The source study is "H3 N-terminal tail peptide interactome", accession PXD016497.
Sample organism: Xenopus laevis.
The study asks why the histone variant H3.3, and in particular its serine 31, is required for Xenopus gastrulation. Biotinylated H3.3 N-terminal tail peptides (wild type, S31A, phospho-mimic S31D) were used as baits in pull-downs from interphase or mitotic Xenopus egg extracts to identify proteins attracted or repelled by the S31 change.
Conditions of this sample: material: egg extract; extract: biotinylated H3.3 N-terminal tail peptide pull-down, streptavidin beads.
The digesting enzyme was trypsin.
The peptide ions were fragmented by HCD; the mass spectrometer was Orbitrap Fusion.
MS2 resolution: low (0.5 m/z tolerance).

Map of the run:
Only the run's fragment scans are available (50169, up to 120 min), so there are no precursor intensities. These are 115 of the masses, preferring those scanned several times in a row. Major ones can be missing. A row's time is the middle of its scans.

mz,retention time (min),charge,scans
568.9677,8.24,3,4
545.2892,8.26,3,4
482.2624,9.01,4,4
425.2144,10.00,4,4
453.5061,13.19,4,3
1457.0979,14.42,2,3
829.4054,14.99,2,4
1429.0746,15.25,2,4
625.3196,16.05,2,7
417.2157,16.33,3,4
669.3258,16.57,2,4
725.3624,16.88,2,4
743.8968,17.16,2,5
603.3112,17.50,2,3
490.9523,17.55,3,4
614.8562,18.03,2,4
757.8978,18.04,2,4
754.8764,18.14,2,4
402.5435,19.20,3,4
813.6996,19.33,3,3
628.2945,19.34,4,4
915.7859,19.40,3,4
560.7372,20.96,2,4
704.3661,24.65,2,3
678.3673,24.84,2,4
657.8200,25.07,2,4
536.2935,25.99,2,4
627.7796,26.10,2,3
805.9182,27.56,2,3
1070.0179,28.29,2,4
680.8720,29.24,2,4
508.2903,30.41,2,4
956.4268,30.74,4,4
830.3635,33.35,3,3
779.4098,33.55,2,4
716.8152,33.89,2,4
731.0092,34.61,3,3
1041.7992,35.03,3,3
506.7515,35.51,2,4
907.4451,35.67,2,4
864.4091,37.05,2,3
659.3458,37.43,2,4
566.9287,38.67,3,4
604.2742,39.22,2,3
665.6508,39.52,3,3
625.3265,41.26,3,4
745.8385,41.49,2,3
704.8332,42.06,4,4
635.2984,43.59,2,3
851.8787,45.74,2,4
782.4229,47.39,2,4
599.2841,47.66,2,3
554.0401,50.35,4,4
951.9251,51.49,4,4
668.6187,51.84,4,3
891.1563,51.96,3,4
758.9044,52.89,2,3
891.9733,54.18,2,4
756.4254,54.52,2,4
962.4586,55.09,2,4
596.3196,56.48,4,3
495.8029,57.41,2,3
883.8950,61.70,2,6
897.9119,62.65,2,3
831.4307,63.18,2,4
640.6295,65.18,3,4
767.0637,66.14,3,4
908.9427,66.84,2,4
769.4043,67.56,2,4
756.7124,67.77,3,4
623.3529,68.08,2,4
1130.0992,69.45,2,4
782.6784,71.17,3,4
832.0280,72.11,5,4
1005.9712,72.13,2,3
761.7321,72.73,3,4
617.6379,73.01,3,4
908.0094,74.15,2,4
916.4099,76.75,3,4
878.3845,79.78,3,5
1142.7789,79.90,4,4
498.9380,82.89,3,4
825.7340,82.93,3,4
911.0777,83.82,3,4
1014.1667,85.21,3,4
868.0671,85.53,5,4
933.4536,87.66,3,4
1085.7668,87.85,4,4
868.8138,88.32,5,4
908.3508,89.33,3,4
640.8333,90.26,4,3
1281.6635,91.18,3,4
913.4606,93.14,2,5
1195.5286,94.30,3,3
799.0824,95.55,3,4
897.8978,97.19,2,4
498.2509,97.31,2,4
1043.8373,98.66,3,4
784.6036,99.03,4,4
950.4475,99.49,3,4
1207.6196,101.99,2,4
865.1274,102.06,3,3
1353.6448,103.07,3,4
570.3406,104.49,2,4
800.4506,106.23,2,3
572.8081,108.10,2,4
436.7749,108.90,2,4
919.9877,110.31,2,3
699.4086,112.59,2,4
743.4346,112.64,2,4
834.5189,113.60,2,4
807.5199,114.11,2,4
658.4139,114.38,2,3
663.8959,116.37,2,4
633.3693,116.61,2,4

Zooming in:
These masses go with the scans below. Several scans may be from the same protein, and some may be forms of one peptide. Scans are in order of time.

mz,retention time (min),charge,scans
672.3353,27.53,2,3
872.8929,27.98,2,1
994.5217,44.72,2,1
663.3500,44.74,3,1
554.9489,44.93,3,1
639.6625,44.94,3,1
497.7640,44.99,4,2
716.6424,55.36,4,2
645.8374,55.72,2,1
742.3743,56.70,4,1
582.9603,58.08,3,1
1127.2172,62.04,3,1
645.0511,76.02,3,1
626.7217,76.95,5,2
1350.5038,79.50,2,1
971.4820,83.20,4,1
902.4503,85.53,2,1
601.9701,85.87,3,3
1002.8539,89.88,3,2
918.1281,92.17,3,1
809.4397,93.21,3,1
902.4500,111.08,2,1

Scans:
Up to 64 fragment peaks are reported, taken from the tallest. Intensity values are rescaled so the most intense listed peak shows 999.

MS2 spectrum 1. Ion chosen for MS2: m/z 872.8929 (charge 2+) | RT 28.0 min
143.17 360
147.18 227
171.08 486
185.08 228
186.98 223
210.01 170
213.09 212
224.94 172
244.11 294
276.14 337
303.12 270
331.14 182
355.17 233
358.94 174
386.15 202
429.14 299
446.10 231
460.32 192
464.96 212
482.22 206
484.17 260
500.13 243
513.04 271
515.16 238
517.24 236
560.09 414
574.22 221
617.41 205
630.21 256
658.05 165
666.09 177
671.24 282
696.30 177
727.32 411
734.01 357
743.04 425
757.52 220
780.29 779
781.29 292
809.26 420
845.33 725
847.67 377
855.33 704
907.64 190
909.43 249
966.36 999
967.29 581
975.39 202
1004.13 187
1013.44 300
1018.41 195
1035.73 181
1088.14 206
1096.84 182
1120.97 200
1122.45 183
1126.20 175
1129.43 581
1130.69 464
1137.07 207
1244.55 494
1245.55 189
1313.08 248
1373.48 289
Matches:
- AVSNEDYGEYQNVTR	secure, 99%
Assigned peaks:
276.14: y2
780.29: y6
909.43: y7
966.36: y8
1129.43: y9
1244.55: y10
1373.48: y11
171.08: b2
355.17: b4-NH3
143.17: a2
484.17: b5-NH3 or y8^2
781.29: y6+i
967.29: y8+i
1245.55: y10+i

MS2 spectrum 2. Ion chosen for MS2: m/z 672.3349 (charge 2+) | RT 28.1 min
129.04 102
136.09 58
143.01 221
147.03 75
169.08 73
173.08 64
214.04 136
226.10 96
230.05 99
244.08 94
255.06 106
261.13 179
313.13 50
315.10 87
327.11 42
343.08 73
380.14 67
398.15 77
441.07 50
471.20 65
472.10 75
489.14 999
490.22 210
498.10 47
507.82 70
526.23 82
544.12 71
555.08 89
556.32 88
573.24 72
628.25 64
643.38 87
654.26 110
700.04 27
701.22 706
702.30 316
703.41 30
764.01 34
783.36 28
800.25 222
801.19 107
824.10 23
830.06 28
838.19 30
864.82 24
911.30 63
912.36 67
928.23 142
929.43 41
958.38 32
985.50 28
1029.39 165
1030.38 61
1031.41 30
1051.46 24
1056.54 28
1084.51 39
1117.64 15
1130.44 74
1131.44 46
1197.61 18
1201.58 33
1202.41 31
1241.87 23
Matches:
- AAATTQVPDPMNK	secure, 99%
Assigned peaks:
147.03: y1
261.13: y2
489.14: y4
701.22: y6
800.25: y7
928.23: y8
1029.39: y9
1130.44: y10
1201.58: y11
143.01: b2
214.04: b3
315.10: b4
544.12: b6
643.38: b7
1197.61: b12
129.04: y1-H2O
244.08: y2-NH3
471.20: y4-H2O
472.10: y4-NH3
783.36: y7-NH3
911.30: y8-NH3
398.15: b5-H2O
526.23: b6-H2O
490.22: y4+i
702.30: y6+i
801.19: y7+i
1030.38: y9+i
1131.44: y10+i

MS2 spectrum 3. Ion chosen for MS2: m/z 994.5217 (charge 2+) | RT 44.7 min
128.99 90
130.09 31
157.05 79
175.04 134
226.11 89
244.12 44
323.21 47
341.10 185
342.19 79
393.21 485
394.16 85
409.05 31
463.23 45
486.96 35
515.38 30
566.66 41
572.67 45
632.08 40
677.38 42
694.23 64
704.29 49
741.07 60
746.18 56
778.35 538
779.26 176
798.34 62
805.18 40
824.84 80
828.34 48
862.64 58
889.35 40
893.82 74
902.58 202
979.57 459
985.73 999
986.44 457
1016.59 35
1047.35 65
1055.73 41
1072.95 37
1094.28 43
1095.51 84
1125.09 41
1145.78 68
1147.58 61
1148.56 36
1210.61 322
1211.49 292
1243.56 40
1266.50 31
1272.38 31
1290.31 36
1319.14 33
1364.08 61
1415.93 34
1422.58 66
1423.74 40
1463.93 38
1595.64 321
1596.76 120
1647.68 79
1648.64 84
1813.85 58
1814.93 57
Matches:
- SPRPQPDKLQFSVDAFR	secure, 99%
Assigned peaks:
175.04: y1
393.21: y3
694.23: y6
1210.61: y10
1422.58: y12
1647.68: y14
902.58: y15^2
341.10: b3
778.35: b7
1147.58: b10
1595.64: b14
1813.85: b16
677.38: y6-NH3
323.21: b3-H2O
889.35: b8-NH3
824.84: y14^2 or b15-H2O^2
985.73: precursor-H2O^2
986.44: precursor-NH3^2
394.16: y3+i
779.26: b7+i
1148.56: b10+i
1211.49: y10+i
1423.74: y12+i
1596.76: b14+i
1648.64: y14+i
1814.93: b16+i

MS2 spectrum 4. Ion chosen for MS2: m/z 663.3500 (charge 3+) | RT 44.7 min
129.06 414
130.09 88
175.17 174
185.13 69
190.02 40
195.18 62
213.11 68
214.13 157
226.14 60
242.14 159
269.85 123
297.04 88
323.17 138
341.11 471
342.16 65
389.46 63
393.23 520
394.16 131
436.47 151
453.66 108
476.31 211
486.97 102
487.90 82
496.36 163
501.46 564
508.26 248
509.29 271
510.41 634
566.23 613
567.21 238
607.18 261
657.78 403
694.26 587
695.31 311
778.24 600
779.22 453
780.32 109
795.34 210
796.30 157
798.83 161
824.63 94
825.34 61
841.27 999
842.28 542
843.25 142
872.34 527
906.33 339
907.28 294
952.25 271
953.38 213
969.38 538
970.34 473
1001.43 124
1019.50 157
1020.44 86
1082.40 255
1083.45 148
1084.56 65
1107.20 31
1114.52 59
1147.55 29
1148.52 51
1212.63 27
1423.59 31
The same neutral mass as scan 3, in a different charge state and at about the same time. Recurring here: scan 3's b3, b7, b10, y1, y3 and y6.
Matches:
- SPRPQPDKLQFSVDAFR	secure, 99%
Assigned peaks:
175.17: y1
393.23: y3
508.26: y4
607.18: y5
694.26: y6
841.27: y7
969.38: y8
1082.40: y9
824.63: y14^2
185.13: b2
341.11: b3
566.23: b5
778.24: b7
389.46: b7^2
906.33: b8
453.66: b8^2
1019.50: b9
510.41: b9^2
1147.55: b10
798.83: b14^2
476.31: y8-H2O^2
1001.43: b9-H2O
501.46: b9-H2O^2
323.17: b3-H2O or b6-H2O^2
394.16: y3+i
567.21: b5+i
695.31: y6+i
842.28: y7+i
1020.44: b9+i
1083.45: y9+i

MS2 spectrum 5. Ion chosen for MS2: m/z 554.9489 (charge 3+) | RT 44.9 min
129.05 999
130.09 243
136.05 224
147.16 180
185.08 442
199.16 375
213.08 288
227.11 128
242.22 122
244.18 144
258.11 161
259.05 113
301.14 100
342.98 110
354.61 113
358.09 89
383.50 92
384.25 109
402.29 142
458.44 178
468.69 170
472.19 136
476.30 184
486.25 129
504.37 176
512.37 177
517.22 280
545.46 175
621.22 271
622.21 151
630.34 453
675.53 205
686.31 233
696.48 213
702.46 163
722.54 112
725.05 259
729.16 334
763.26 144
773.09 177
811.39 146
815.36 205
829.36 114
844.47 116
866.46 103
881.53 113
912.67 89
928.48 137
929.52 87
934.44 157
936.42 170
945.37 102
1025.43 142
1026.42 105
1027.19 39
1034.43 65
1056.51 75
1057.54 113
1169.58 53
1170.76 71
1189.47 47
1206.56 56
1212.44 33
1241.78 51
Matches:
- KEAEYPTDVLDQVR	secure, 99%
Assigned peaks:
402.29: y3
517.22: y4
630.34: y5
844.47: y7
945.37: y8
258.11: b2
621.22: b5
934.44: b8
686.31: b12-H2O^2
301.14: a3
136.05: immonium Y

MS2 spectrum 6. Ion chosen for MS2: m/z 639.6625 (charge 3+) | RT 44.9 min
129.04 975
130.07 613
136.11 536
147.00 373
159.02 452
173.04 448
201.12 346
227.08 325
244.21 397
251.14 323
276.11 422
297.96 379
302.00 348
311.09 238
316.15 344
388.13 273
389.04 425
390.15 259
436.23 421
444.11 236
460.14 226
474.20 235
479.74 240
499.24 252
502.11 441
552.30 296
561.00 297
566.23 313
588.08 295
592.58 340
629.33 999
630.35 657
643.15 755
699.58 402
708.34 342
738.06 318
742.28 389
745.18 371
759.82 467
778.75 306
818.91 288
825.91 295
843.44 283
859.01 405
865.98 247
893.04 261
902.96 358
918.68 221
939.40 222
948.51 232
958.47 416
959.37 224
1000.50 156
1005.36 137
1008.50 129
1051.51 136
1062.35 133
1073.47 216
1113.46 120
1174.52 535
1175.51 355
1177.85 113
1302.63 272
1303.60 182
Matches:
- LSDWIQTDSEVPQTR(me)K	uncertain, 60%
- LSDWIQTDSE(me)VPQTRK	outside chance, 20%
The peaks do not settle the modification site.
Assigned peaks for the first candidate:
147.00: y1
643.15: y5
742.28: y6
436.23: y7^2
958.47: y8
479.74: y8^2
1073.47: y9
1174.52: y10
1302.63: y11
708.34: y12^2
859.01: y14^2
201.12: b2
316.15: b3
502.11: b4
129.04: y1-H2O
173.04: a2
474.20: a4
588.08: b10^2 or y10^2
159.02: immonium W
1175.51: y10+i
1303.60: y11+i

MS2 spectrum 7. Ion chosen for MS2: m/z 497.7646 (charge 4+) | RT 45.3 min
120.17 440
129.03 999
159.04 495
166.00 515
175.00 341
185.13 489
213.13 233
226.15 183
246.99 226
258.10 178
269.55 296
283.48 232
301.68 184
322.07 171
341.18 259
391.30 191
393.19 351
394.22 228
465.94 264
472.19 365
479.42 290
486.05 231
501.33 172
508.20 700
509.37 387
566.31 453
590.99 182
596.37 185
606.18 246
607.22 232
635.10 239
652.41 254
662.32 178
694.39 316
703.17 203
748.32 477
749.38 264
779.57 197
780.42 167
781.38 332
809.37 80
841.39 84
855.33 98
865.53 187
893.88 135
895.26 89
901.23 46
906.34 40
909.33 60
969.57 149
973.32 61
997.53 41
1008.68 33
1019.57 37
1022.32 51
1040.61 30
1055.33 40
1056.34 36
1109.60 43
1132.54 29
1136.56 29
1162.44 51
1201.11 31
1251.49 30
The same neutral mass as scan 3, in a different charge state. The peaks in common include scan 3's b3, y1, y3 and y6.
Matches:
- SPRPQPDKLQFSVDAFR	secure, 99%
Assigned peaks:
175.00: y1
322.07: y2
393.19: y3
508.20: y4
694.39: y6
841.39: y7
969.57: y8
606.18: y10^2
185.13: b2
341.18: b3
566.31: b5
906.34: b8
1019.57: b9
501.33: b9-H2O^2
120.17: immonium F

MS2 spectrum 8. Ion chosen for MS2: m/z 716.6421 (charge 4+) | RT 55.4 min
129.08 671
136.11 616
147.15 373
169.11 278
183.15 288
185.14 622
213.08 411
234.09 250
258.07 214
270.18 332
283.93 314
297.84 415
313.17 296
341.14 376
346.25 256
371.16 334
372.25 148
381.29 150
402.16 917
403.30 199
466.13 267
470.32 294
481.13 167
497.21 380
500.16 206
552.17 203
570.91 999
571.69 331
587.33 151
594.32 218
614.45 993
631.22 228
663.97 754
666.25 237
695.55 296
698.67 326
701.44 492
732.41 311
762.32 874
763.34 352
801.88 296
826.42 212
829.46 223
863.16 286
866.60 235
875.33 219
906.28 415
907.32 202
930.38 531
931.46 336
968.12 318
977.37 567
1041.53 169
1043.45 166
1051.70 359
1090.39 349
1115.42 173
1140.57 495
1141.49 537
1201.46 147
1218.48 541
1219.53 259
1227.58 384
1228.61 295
Matches:
- ASKPLPPAPASDEYLVSPITGEKIPASK	secure, 99%
Assigned peaks:
147.15: y1
234.09: y2
402.16: y4
258.07: y5^2
829.46: y8
930.38: y9
1043.45: y10
1140.57: y11
570.91: y11^2
1227.58: y12
614.45: y12^2
663.97: y13^2
801.88: y15^2
866.60: y16^2
1051.70: y20^2
701.44: y20^3
497.21: b5
594.32: b6
297.84: b6^2
346.25: b7^2
762.32: b8
631.22: b13^2
1115.42: b12-NH3
466.13: b10^2 or y9^2
136.11: immonium Y
403.30: y4+i
763.34: b8+i
931.46: y9+i
1228.61: y12+i

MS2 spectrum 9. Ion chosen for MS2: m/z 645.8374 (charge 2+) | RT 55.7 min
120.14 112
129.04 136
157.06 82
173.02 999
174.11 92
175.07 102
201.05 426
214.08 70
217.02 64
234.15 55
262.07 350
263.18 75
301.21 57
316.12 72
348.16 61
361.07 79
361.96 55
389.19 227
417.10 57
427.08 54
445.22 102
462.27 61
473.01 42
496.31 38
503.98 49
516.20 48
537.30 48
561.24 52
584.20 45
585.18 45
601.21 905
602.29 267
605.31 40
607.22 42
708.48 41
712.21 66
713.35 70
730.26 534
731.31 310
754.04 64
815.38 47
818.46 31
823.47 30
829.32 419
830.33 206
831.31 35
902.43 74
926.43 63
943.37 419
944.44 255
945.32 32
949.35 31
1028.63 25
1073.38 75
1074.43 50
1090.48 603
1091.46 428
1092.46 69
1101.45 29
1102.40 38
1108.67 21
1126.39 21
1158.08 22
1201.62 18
Matches:
- TVFNVEPDLTR	secure, 99%
Assigned peaks:
175.07: y1
389.19: y3
601.21: y5
301.21: y5^2
730.26: y6
829.32: y7
943.37: y8
1090.48: y9
201.05: b2
348.16: b3
462.27: b4
561.24: b5
902.43: b8
157.06: y1-H2O
584.20: y5-NH3
712.21: y6-H2O
713.35: y6-NH3
926.43: y8-NH3
1073.38: y9-NH3
445.22: b4-NH3
173.02: a2
120.14: immonium F
602.29: y5+i
731.31: y6+i
830.33: y7+i
944.44: y8+i
1074.43: y9-NH3+i
1091.46: y9+i

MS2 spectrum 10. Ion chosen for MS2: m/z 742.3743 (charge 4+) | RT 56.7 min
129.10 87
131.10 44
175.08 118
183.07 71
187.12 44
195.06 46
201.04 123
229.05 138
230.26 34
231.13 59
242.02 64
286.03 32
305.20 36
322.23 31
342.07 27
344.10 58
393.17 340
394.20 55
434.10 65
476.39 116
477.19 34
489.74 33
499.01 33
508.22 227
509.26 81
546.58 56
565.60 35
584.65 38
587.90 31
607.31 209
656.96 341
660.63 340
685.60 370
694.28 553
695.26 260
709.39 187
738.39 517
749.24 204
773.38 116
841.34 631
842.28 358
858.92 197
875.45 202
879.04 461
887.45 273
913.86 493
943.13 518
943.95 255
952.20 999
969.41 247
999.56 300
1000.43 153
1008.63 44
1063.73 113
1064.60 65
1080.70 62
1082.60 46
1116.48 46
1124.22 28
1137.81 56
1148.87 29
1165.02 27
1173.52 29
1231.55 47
Compared with scan 7, this peptide measures about 978.44 Da heavier. Recurring here: scan 7's y1, y2, y3, y4, y6, y7 and y8.
Matches:
- LDDSSSAFRSPRPQPDKLQFSVDAFR	secure, 99%
Assigned peaks:
175.08: y1
322.23: y2
393.17: y3
508.22: y4
607.31: y5
694.28: y6
841.34: y7
969.41: y8
1082.60: y9
875.45: y23^3
229.05: b2
344.10: b3
879.04: b16^2
943.13: b17^2
999.56: b18^2
858.92: b23^3
305.20: y2-NH3
201.04: a2
660.63: b12^2 or b18-H2O^3
1063.73: b19^2 or y18-H2O^2
394.20: y3+i
509.26: y4+i
695.26: y6+i
842.28: y7+i

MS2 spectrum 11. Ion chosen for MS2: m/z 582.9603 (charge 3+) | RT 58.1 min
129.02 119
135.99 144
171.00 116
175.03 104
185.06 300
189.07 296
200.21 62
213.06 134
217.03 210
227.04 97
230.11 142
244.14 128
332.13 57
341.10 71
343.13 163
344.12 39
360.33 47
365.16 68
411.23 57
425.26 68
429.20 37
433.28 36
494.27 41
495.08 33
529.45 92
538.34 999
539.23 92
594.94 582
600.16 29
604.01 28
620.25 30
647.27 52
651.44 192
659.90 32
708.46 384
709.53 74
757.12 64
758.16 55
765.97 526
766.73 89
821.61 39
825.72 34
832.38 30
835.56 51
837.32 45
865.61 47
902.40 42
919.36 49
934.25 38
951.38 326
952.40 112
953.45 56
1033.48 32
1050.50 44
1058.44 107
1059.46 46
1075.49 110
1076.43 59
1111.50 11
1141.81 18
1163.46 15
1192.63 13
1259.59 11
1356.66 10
Matches:
- SEDNLIPEEEFLRR	secure, 99%
Assigned peaks:
175.03: y1
425.26: y6^2
1075.49: y8
538.34: y8^2
594.94: y9^2
651.44: y10^2
708.46: y11^2
765.97: y12^2
217.03: b2
332.13: b3
832.38: y6-NH3
1058.44: y8-NH3
529.45: y8-H2O^2
189.07: a2
1059.46: y8-NH3+i
1076.43: y8+i

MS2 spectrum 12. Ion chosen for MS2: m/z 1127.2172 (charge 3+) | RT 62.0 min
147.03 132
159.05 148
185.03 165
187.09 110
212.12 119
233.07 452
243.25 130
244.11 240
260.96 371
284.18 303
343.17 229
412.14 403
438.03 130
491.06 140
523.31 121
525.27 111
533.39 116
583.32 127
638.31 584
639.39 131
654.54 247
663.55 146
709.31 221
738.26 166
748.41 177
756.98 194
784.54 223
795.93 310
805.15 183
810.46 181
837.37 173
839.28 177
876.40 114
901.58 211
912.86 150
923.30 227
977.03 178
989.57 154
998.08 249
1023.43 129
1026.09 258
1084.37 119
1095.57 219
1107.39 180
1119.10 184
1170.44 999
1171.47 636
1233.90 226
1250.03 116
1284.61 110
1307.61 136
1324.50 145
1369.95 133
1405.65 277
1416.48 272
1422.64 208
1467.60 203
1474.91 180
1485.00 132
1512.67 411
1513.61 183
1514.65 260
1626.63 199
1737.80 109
Matches:
- SVPYPPQAESQVQTLQNPSGTPYNSAPEPAPK	probable, 90%
Assigned peaks:
147.03: y1
244.11: y2
412.14: y4
638.31: y6
709.31: y7
1170.44: y11
1626.63: y16
1369.95: y26^2
1467.60: y28^2
187.09: b2
284.18: b3
1485.00: b28^2
523.31: y5-H2O
159.05: a2
756.98: y15^2 or b14^2
1512.67: y15 or b14
639.39: y6+i
1171.47: y11+i

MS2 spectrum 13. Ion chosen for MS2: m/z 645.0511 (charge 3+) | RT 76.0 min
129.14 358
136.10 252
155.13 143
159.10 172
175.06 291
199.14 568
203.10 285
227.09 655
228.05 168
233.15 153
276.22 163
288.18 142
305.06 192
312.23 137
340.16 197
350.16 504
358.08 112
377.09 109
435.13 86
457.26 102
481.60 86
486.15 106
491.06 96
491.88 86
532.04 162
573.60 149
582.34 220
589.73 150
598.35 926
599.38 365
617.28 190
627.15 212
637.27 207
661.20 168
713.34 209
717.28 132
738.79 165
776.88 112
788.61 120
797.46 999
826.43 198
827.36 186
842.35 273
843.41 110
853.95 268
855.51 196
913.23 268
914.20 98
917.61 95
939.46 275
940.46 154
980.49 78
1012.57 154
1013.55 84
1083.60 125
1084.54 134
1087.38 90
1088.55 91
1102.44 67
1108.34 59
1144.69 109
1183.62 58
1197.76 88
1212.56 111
Matches:
- ILIPGINEAVAPVLKEEK	secure, 99%
Assigned peaks:
276.22: y2
203.10: y3^2
842.35: y7
457.26: y8^2
1012.57: y9
1083.60: y10
1212.56: y11
797.46: y15^2
532.04: y15^3
853.95: y16^2
227.09: b2
340.16: b3
129.14: y1-H2O
199.14: a2
312.23: a3
843.41: y7+i
1013.55: y9+i

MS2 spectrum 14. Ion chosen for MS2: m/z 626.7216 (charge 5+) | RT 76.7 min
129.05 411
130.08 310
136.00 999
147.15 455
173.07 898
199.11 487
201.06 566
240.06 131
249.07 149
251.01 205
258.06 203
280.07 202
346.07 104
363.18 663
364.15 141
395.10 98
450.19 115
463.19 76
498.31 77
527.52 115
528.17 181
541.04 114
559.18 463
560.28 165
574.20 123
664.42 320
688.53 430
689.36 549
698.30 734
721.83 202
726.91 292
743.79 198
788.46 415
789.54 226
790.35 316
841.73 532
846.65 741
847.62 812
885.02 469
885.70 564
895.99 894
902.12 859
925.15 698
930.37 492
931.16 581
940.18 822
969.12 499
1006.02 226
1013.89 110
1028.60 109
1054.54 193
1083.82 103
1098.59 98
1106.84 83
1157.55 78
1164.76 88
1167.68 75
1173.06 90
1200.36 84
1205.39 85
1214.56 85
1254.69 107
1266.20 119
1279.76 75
Matches:
- EDSTHVKTASSADIIRNELGDTTQSGVGIK	favoured, 75%
Assigned peaks:
147.15: y1
688.53: y7
450.19: b8^2
1214.56: b12
721.83: b14^2
129.05: y1-H2O
1157.55: y12-H2O
847.62: b16-H2O^2
1028.60: y20-H2O^2 or a10

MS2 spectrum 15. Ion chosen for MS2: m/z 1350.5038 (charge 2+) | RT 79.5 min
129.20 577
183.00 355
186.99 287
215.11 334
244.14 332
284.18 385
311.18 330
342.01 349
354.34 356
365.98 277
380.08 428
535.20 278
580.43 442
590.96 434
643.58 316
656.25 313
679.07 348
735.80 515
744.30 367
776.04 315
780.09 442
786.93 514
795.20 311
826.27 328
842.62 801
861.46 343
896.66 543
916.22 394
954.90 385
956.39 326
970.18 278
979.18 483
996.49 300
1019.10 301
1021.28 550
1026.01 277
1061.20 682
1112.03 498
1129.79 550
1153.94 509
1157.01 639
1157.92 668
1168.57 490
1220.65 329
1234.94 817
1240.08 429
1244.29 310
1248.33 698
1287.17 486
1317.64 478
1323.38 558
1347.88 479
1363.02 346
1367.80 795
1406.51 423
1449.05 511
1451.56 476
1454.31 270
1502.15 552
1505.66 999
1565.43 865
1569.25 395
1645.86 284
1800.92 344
Matches: no peptide assigned

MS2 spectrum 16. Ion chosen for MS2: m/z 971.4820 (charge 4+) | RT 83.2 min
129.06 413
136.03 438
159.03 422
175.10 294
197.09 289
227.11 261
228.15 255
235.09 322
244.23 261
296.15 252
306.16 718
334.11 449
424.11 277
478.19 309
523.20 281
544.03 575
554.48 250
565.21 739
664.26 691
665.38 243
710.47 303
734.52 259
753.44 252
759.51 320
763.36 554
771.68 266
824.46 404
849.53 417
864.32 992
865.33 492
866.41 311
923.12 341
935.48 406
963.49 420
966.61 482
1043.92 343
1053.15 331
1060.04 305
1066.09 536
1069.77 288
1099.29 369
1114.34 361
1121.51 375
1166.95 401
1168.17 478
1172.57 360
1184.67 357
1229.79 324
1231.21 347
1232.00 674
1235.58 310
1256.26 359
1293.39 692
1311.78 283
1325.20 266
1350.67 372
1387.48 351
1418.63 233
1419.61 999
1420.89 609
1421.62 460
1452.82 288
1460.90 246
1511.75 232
Matches:
- VYAVEKNPNAVITLEGWRYEEWGSQVTVVSGDMR	probable, 90%
Assigned peaks:
175.10: y1
306.16: y2
478.19: y4
565.21: y5
664.26: y6
763.36: y7
864.32: y8
963.49: y9
1235.58: y12
1421.62: y13
1121.51: y19^2
1293.39: y22^2
334.11: b3
544.03: b10^2
1166.95: b20^2
1232.00: b21^2
1460.90: b25^2
235.09: a2
136.03: immonium Y
159.03: immonium W
665.38: y6+i
865.33: y8+i

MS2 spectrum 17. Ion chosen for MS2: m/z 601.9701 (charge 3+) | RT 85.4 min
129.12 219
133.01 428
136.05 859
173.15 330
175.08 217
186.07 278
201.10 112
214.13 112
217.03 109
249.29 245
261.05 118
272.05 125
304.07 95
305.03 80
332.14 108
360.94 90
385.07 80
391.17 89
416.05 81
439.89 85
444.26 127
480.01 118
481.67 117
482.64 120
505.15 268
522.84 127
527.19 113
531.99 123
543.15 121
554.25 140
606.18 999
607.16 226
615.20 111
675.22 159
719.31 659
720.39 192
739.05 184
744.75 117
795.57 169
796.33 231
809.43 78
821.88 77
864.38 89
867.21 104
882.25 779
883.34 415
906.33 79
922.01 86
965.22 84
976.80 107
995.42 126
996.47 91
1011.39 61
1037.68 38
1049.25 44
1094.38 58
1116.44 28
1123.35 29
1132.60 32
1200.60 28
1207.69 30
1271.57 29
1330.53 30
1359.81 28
Matches:
- FTTSDSAVIYITCNLR	secure, 99%
Assigned peaks:
175.08: y1
505.15: y4
606.18: y5
719.31: y6
882.25: y7
995.42: y8
1094.38: y9
809.43: b8
543.15: b10^2
385.07: y3-NH3
864.38: y7-H2O
675.22: y12-H2O^2
332.14: b3-H2O
1271.57: a12
136.05: immonium Y
607.16: y5+i
720.39: y6+i
883.34: y7+i
996.47: y8+i

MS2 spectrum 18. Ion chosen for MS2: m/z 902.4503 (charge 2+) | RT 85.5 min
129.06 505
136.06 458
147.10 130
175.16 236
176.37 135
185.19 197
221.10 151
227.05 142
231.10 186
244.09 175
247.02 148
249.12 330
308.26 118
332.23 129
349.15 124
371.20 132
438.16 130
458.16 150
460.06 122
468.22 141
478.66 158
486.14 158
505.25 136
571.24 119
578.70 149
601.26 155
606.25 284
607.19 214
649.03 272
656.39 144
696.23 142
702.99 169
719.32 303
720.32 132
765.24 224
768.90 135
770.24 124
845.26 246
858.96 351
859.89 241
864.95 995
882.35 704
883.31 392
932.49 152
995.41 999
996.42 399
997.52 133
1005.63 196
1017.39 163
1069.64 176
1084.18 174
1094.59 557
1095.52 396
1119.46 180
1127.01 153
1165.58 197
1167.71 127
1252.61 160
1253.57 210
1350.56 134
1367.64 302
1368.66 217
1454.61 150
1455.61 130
The same neutral mass as scan 17, in a different charge state and at about the same time. Recurring here: that scan's y1, y4, y5, y6, y7, y8 and y9.
Matches:
- FTTSDSAVIYITCNLR	secure, 99%
Assigned peaks:
175.16: y1
505.25: y4
606.25: y5
719.32: y6
882.35: y7
995.41: y8
1094.59: y9
1165.58: y10
1252.61: y11
1367.64: y12
1454.61: y13
249.12: b2
231.10: b2-H2O
221.10: a2
136.06: immonium Y
720.32: y6+i
883.31: y7+i
996.42: y8+i
1095.52: y9+i
1368.66: y12+i
1455.61: y13+i

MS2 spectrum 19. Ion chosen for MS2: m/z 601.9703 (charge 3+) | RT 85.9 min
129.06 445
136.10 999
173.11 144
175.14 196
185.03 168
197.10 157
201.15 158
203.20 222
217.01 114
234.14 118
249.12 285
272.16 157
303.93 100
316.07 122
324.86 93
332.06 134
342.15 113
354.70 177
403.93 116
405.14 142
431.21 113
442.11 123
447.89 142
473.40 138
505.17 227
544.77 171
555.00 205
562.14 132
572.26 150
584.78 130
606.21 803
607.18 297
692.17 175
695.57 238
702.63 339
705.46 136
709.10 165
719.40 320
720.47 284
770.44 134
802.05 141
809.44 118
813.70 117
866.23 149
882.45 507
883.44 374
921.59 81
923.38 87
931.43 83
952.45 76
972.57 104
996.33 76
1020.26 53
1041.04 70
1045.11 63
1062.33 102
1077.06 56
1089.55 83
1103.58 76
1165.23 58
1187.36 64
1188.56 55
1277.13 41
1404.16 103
The same precursor as scan 17 and at about the same time. Recurring here: scan 17's b8, y1, y4, y5, y6 and y7.
Matches:
- FTTSDSAVIYITCNLR	secure, 99%
Assigned peaks:
175.14: y1
505.17: y4
606.21: y5
303.93: y5^2
719.40: y6
882.45: y7
249.12: b2
809.44: b8
405.14: b8^2
332.06: b3-H2O
136.10: immonium Y
607.18: y5+i

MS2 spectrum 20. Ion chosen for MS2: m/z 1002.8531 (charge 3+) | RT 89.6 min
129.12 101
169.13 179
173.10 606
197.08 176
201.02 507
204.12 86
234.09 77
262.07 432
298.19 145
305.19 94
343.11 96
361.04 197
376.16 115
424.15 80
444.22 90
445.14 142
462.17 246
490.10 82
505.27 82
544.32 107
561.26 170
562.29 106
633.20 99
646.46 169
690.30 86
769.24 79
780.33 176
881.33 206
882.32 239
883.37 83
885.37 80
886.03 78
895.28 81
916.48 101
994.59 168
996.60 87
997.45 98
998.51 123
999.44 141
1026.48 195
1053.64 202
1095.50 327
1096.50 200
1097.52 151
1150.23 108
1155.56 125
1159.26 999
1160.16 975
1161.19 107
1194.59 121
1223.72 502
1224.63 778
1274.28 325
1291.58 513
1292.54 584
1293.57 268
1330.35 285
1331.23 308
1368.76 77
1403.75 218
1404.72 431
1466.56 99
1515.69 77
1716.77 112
Compared with scan 9, this peptide measures about 1715.88 Da heavier. The peaks in common include scan 9's b2, b4 and b5. Moved by the same mass, divided by the ion's charge: scan 9's y5^2 to 1159.26 (y22^2 here).
Matches:
- TVFNVEPDLTREGGSIPVTLTFQEATGK	secure, 99%
Assigned peaks:
204.12: y2
305.19: y3
376.16: y4
505.27: y5
633.20: y6
780.33: y7
881.33: y8
994.59: y9
1095.50: y10
1194.59: y11
1291.58: y12
646.46: y12^2
1404.72: y13
996.60: y19^2
1159.26: y22^2
1223.72: y23^2
1330.35: y25^2
1403.75: y26^2
201.02: b2
462.17: b4
561.26: b5
690.30: b6
1515.69: b14
129.12: y1-H2O
1716.77: y17-H2O
1150.23: y22-H2O^2
444.22: b4-H2O
445.14: b4-NH3
769.24: b7-H2O
885.37: b8-NH3
997.45: b9-H2O
173.10: a2
1096.50: y10+i

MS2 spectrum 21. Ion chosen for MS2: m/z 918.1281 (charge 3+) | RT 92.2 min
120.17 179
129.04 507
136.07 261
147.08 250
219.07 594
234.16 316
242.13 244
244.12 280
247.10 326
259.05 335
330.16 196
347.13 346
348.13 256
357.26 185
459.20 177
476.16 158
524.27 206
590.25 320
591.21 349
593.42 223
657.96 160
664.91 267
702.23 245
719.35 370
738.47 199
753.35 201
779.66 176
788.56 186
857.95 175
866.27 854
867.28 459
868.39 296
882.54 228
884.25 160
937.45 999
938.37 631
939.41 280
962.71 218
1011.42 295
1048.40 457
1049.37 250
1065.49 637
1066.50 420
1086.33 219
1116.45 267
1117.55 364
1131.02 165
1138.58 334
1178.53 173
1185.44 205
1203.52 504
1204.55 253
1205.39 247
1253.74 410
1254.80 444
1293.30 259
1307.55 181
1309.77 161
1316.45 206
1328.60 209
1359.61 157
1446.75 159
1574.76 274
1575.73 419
Matches:
- VFTESPDRIASIEEIQAFENELSK	secure, 99%
Assigned peaks:
147.08: y1
234.16: y2
347.13: y3
476.16: y4
590.25: y5
719.35: y6
866.27: y7
937.45: y8
1065.49: y9
1178.53: y10
1307.55: y11
1138.58: y20^2
1253.74: y22^2
247.10: b2
1116.45: b10
1574.76: b14
129.04: y1-H2O
702.23: y6-NH3
219.07: a2
330.16: b3-H2O or y3-NH3
459.20: b4-H2O or y4-NH3
1203.52: b11 or b21^2
120.17: immonium F
867.28: y7+i
938.37: y8+i
1066.50: y9+i

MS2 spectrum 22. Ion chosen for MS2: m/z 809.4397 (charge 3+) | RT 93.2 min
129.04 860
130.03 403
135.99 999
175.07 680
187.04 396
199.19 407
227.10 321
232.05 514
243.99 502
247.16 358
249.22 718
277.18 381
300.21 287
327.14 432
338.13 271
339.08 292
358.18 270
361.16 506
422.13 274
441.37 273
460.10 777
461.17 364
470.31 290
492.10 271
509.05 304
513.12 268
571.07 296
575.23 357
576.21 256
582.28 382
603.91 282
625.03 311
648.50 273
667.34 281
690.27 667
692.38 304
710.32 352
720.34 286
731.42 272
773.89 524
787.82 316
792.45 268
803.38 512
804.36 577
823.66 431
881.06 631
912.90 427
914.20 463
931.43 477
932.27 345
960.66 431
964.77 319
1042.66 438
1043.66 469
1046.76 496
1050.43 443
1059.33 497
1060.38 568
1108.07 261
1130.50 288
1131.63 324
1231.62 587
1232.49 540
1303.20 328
Matches:
- LLSVAVNPSGGTVTAQQLDTLWR	secure, 99%
Assigned peaks:
175.07: y1
361.16: y2
575.23: y4
690.27: y5
803.38: y6
931.43: y7
1130.50: y9
1231.62: y10
773.89: y14^2
227.10: b2
441.37: b9^2
199.19: a2
932.27: y7+i
1232.49: y10+i

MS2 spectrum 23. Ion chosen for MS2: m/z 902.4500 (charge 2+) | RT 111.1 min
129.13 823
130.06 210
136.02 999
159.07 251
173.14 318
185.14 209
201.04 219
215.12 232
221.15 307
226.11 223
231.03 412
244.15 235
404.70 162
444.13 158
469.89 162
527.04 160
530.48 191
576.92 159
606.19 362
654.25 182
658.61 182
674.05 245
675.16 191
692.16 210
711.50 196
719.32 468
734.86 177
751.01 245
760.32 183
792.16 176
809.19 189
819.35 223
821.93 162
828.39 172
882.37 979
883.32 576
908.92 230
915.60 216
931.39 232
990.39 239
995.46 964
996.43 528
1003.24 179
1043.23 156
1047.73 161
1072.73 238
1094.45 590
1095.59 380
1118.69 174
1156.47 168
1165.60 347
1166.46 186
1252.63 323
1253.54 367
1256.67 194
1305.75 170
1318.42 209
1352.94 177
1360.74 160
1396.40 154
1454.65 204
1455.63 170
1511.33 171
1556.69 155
The same precursor as scan 18, but 26 min later. Shared peaks include that scan's y5, y6, y7, y8, y9, y10, y11 and y13.
Matches:
- FTTSDSAVIYITCNLR	secure, 99%
Assigned peaks:
606.19: y5
719.32: y6
882.37: y7
995.46: y8
1094.45: y9
1165.60: y10
1252.63: y11
1454.65: y13
809.19: b8
231.03: b2-H2O
692.16: b7-H2O
221.15: a2
136.02: immonium Y
883.32: y7+i
996.43: y8+i
1095.59: y9+i
1166.46: y10+i
1455.63: y13+i

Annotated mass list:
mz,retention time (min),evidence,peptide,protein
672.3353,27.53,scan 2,AAATTQVPDPMNK,zp3.S
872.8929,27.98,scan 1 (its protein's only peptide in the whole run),AVSNEDYGEYQNVTR,atr (rests on one peptide)
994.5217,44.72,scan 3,SPRPQPDKLQFSVDAFR,zp3.S
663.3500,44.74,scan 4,SPRPQPDKLQFSVDAFR,zp3.S
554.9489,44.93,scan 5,KEAEYPTDVLDQVR,sf3a1.L
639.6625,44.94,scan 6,LSDWIQTDSEVPQTR(me)K (uncertain),"a variant or close relative of prmt5, if the peptide is right"
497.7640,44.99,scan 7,SPRPQPDKLQFSVDAFR,zp3.S
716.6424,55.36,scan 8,ASKPLPPAPASDEYLVSPITGEKIPASK,sf3a1.L
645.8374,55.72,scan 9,TVFNVEPDLTR,cndp2.L
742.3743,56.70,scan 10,LDDSSSAFRSPRPQPDKLQFSVDAFR,zp3.S
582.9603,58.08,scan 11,SEDNLIPEEEFLRR,sf3a1.L
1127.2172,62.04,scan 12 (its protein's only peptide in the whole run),SVPYPPQAESQVQTLQNPSGTPYNSAPEPAPK,sec16a.S (rests on one peptide)
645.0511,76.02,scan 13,ILIPGINEAVAPVLKEEK,cndp2.L
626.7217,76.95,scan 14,EDSTHVKTASSADIIRNELGDTTQSGVGIK (uncertain),-
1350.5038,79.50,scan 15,unknown,-
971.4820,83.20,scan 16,VYAVEKNPNAVITLEGWRYEEWGSQVTVVSGDMR,prmt5
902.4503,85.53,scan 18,FTTSDSAVIYITCNLR,zp3.S
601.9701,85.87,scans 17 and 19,FTTSDSAVIYITCNLR,zp3.S
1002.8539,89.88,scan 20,TVFNVEPDLTREGGSIPVTLTFQEATGK,cndp2.L
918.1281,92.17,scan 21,VFTESPDRIASIEEIQAFENELSK,plaa
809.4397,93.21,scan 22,LLSVAVNPSGGTVTAQQLDTLWR,plaa
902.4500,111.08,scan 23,FTTSDSAVIYITCNLR,zp3.S

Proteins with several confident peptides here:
- Scans 2, 3, 4, 7, 10, 17, 18, 19 and 23: 4 peptides of Zona pellucida sperm-binding protein 3 (zp3.S, Q91728). These scans cover residues 272-326 of its 460 residues.
- Scans 5, 8 and 11: 3 peptides of Splicing factor 3A subunit 1 (sf3a1.L, Q6GPA9). These scans cover residues 224-237, 391-418 and 696-709 of its 802 residues.
- Scans 9, 13 and 20: 3 peptides of Cytosolic non-specific dipeptidase (cndp2.L, Q6DJK5). These scans cover residues 257-274 and 403-430 of its 474 residues.
- Scans 21 and 22: 2 peptides of Phospholipase A-2-activating protein (plaa, Q6GM65). These scans cover residues 302-325 and 583-605 of its 799 residues.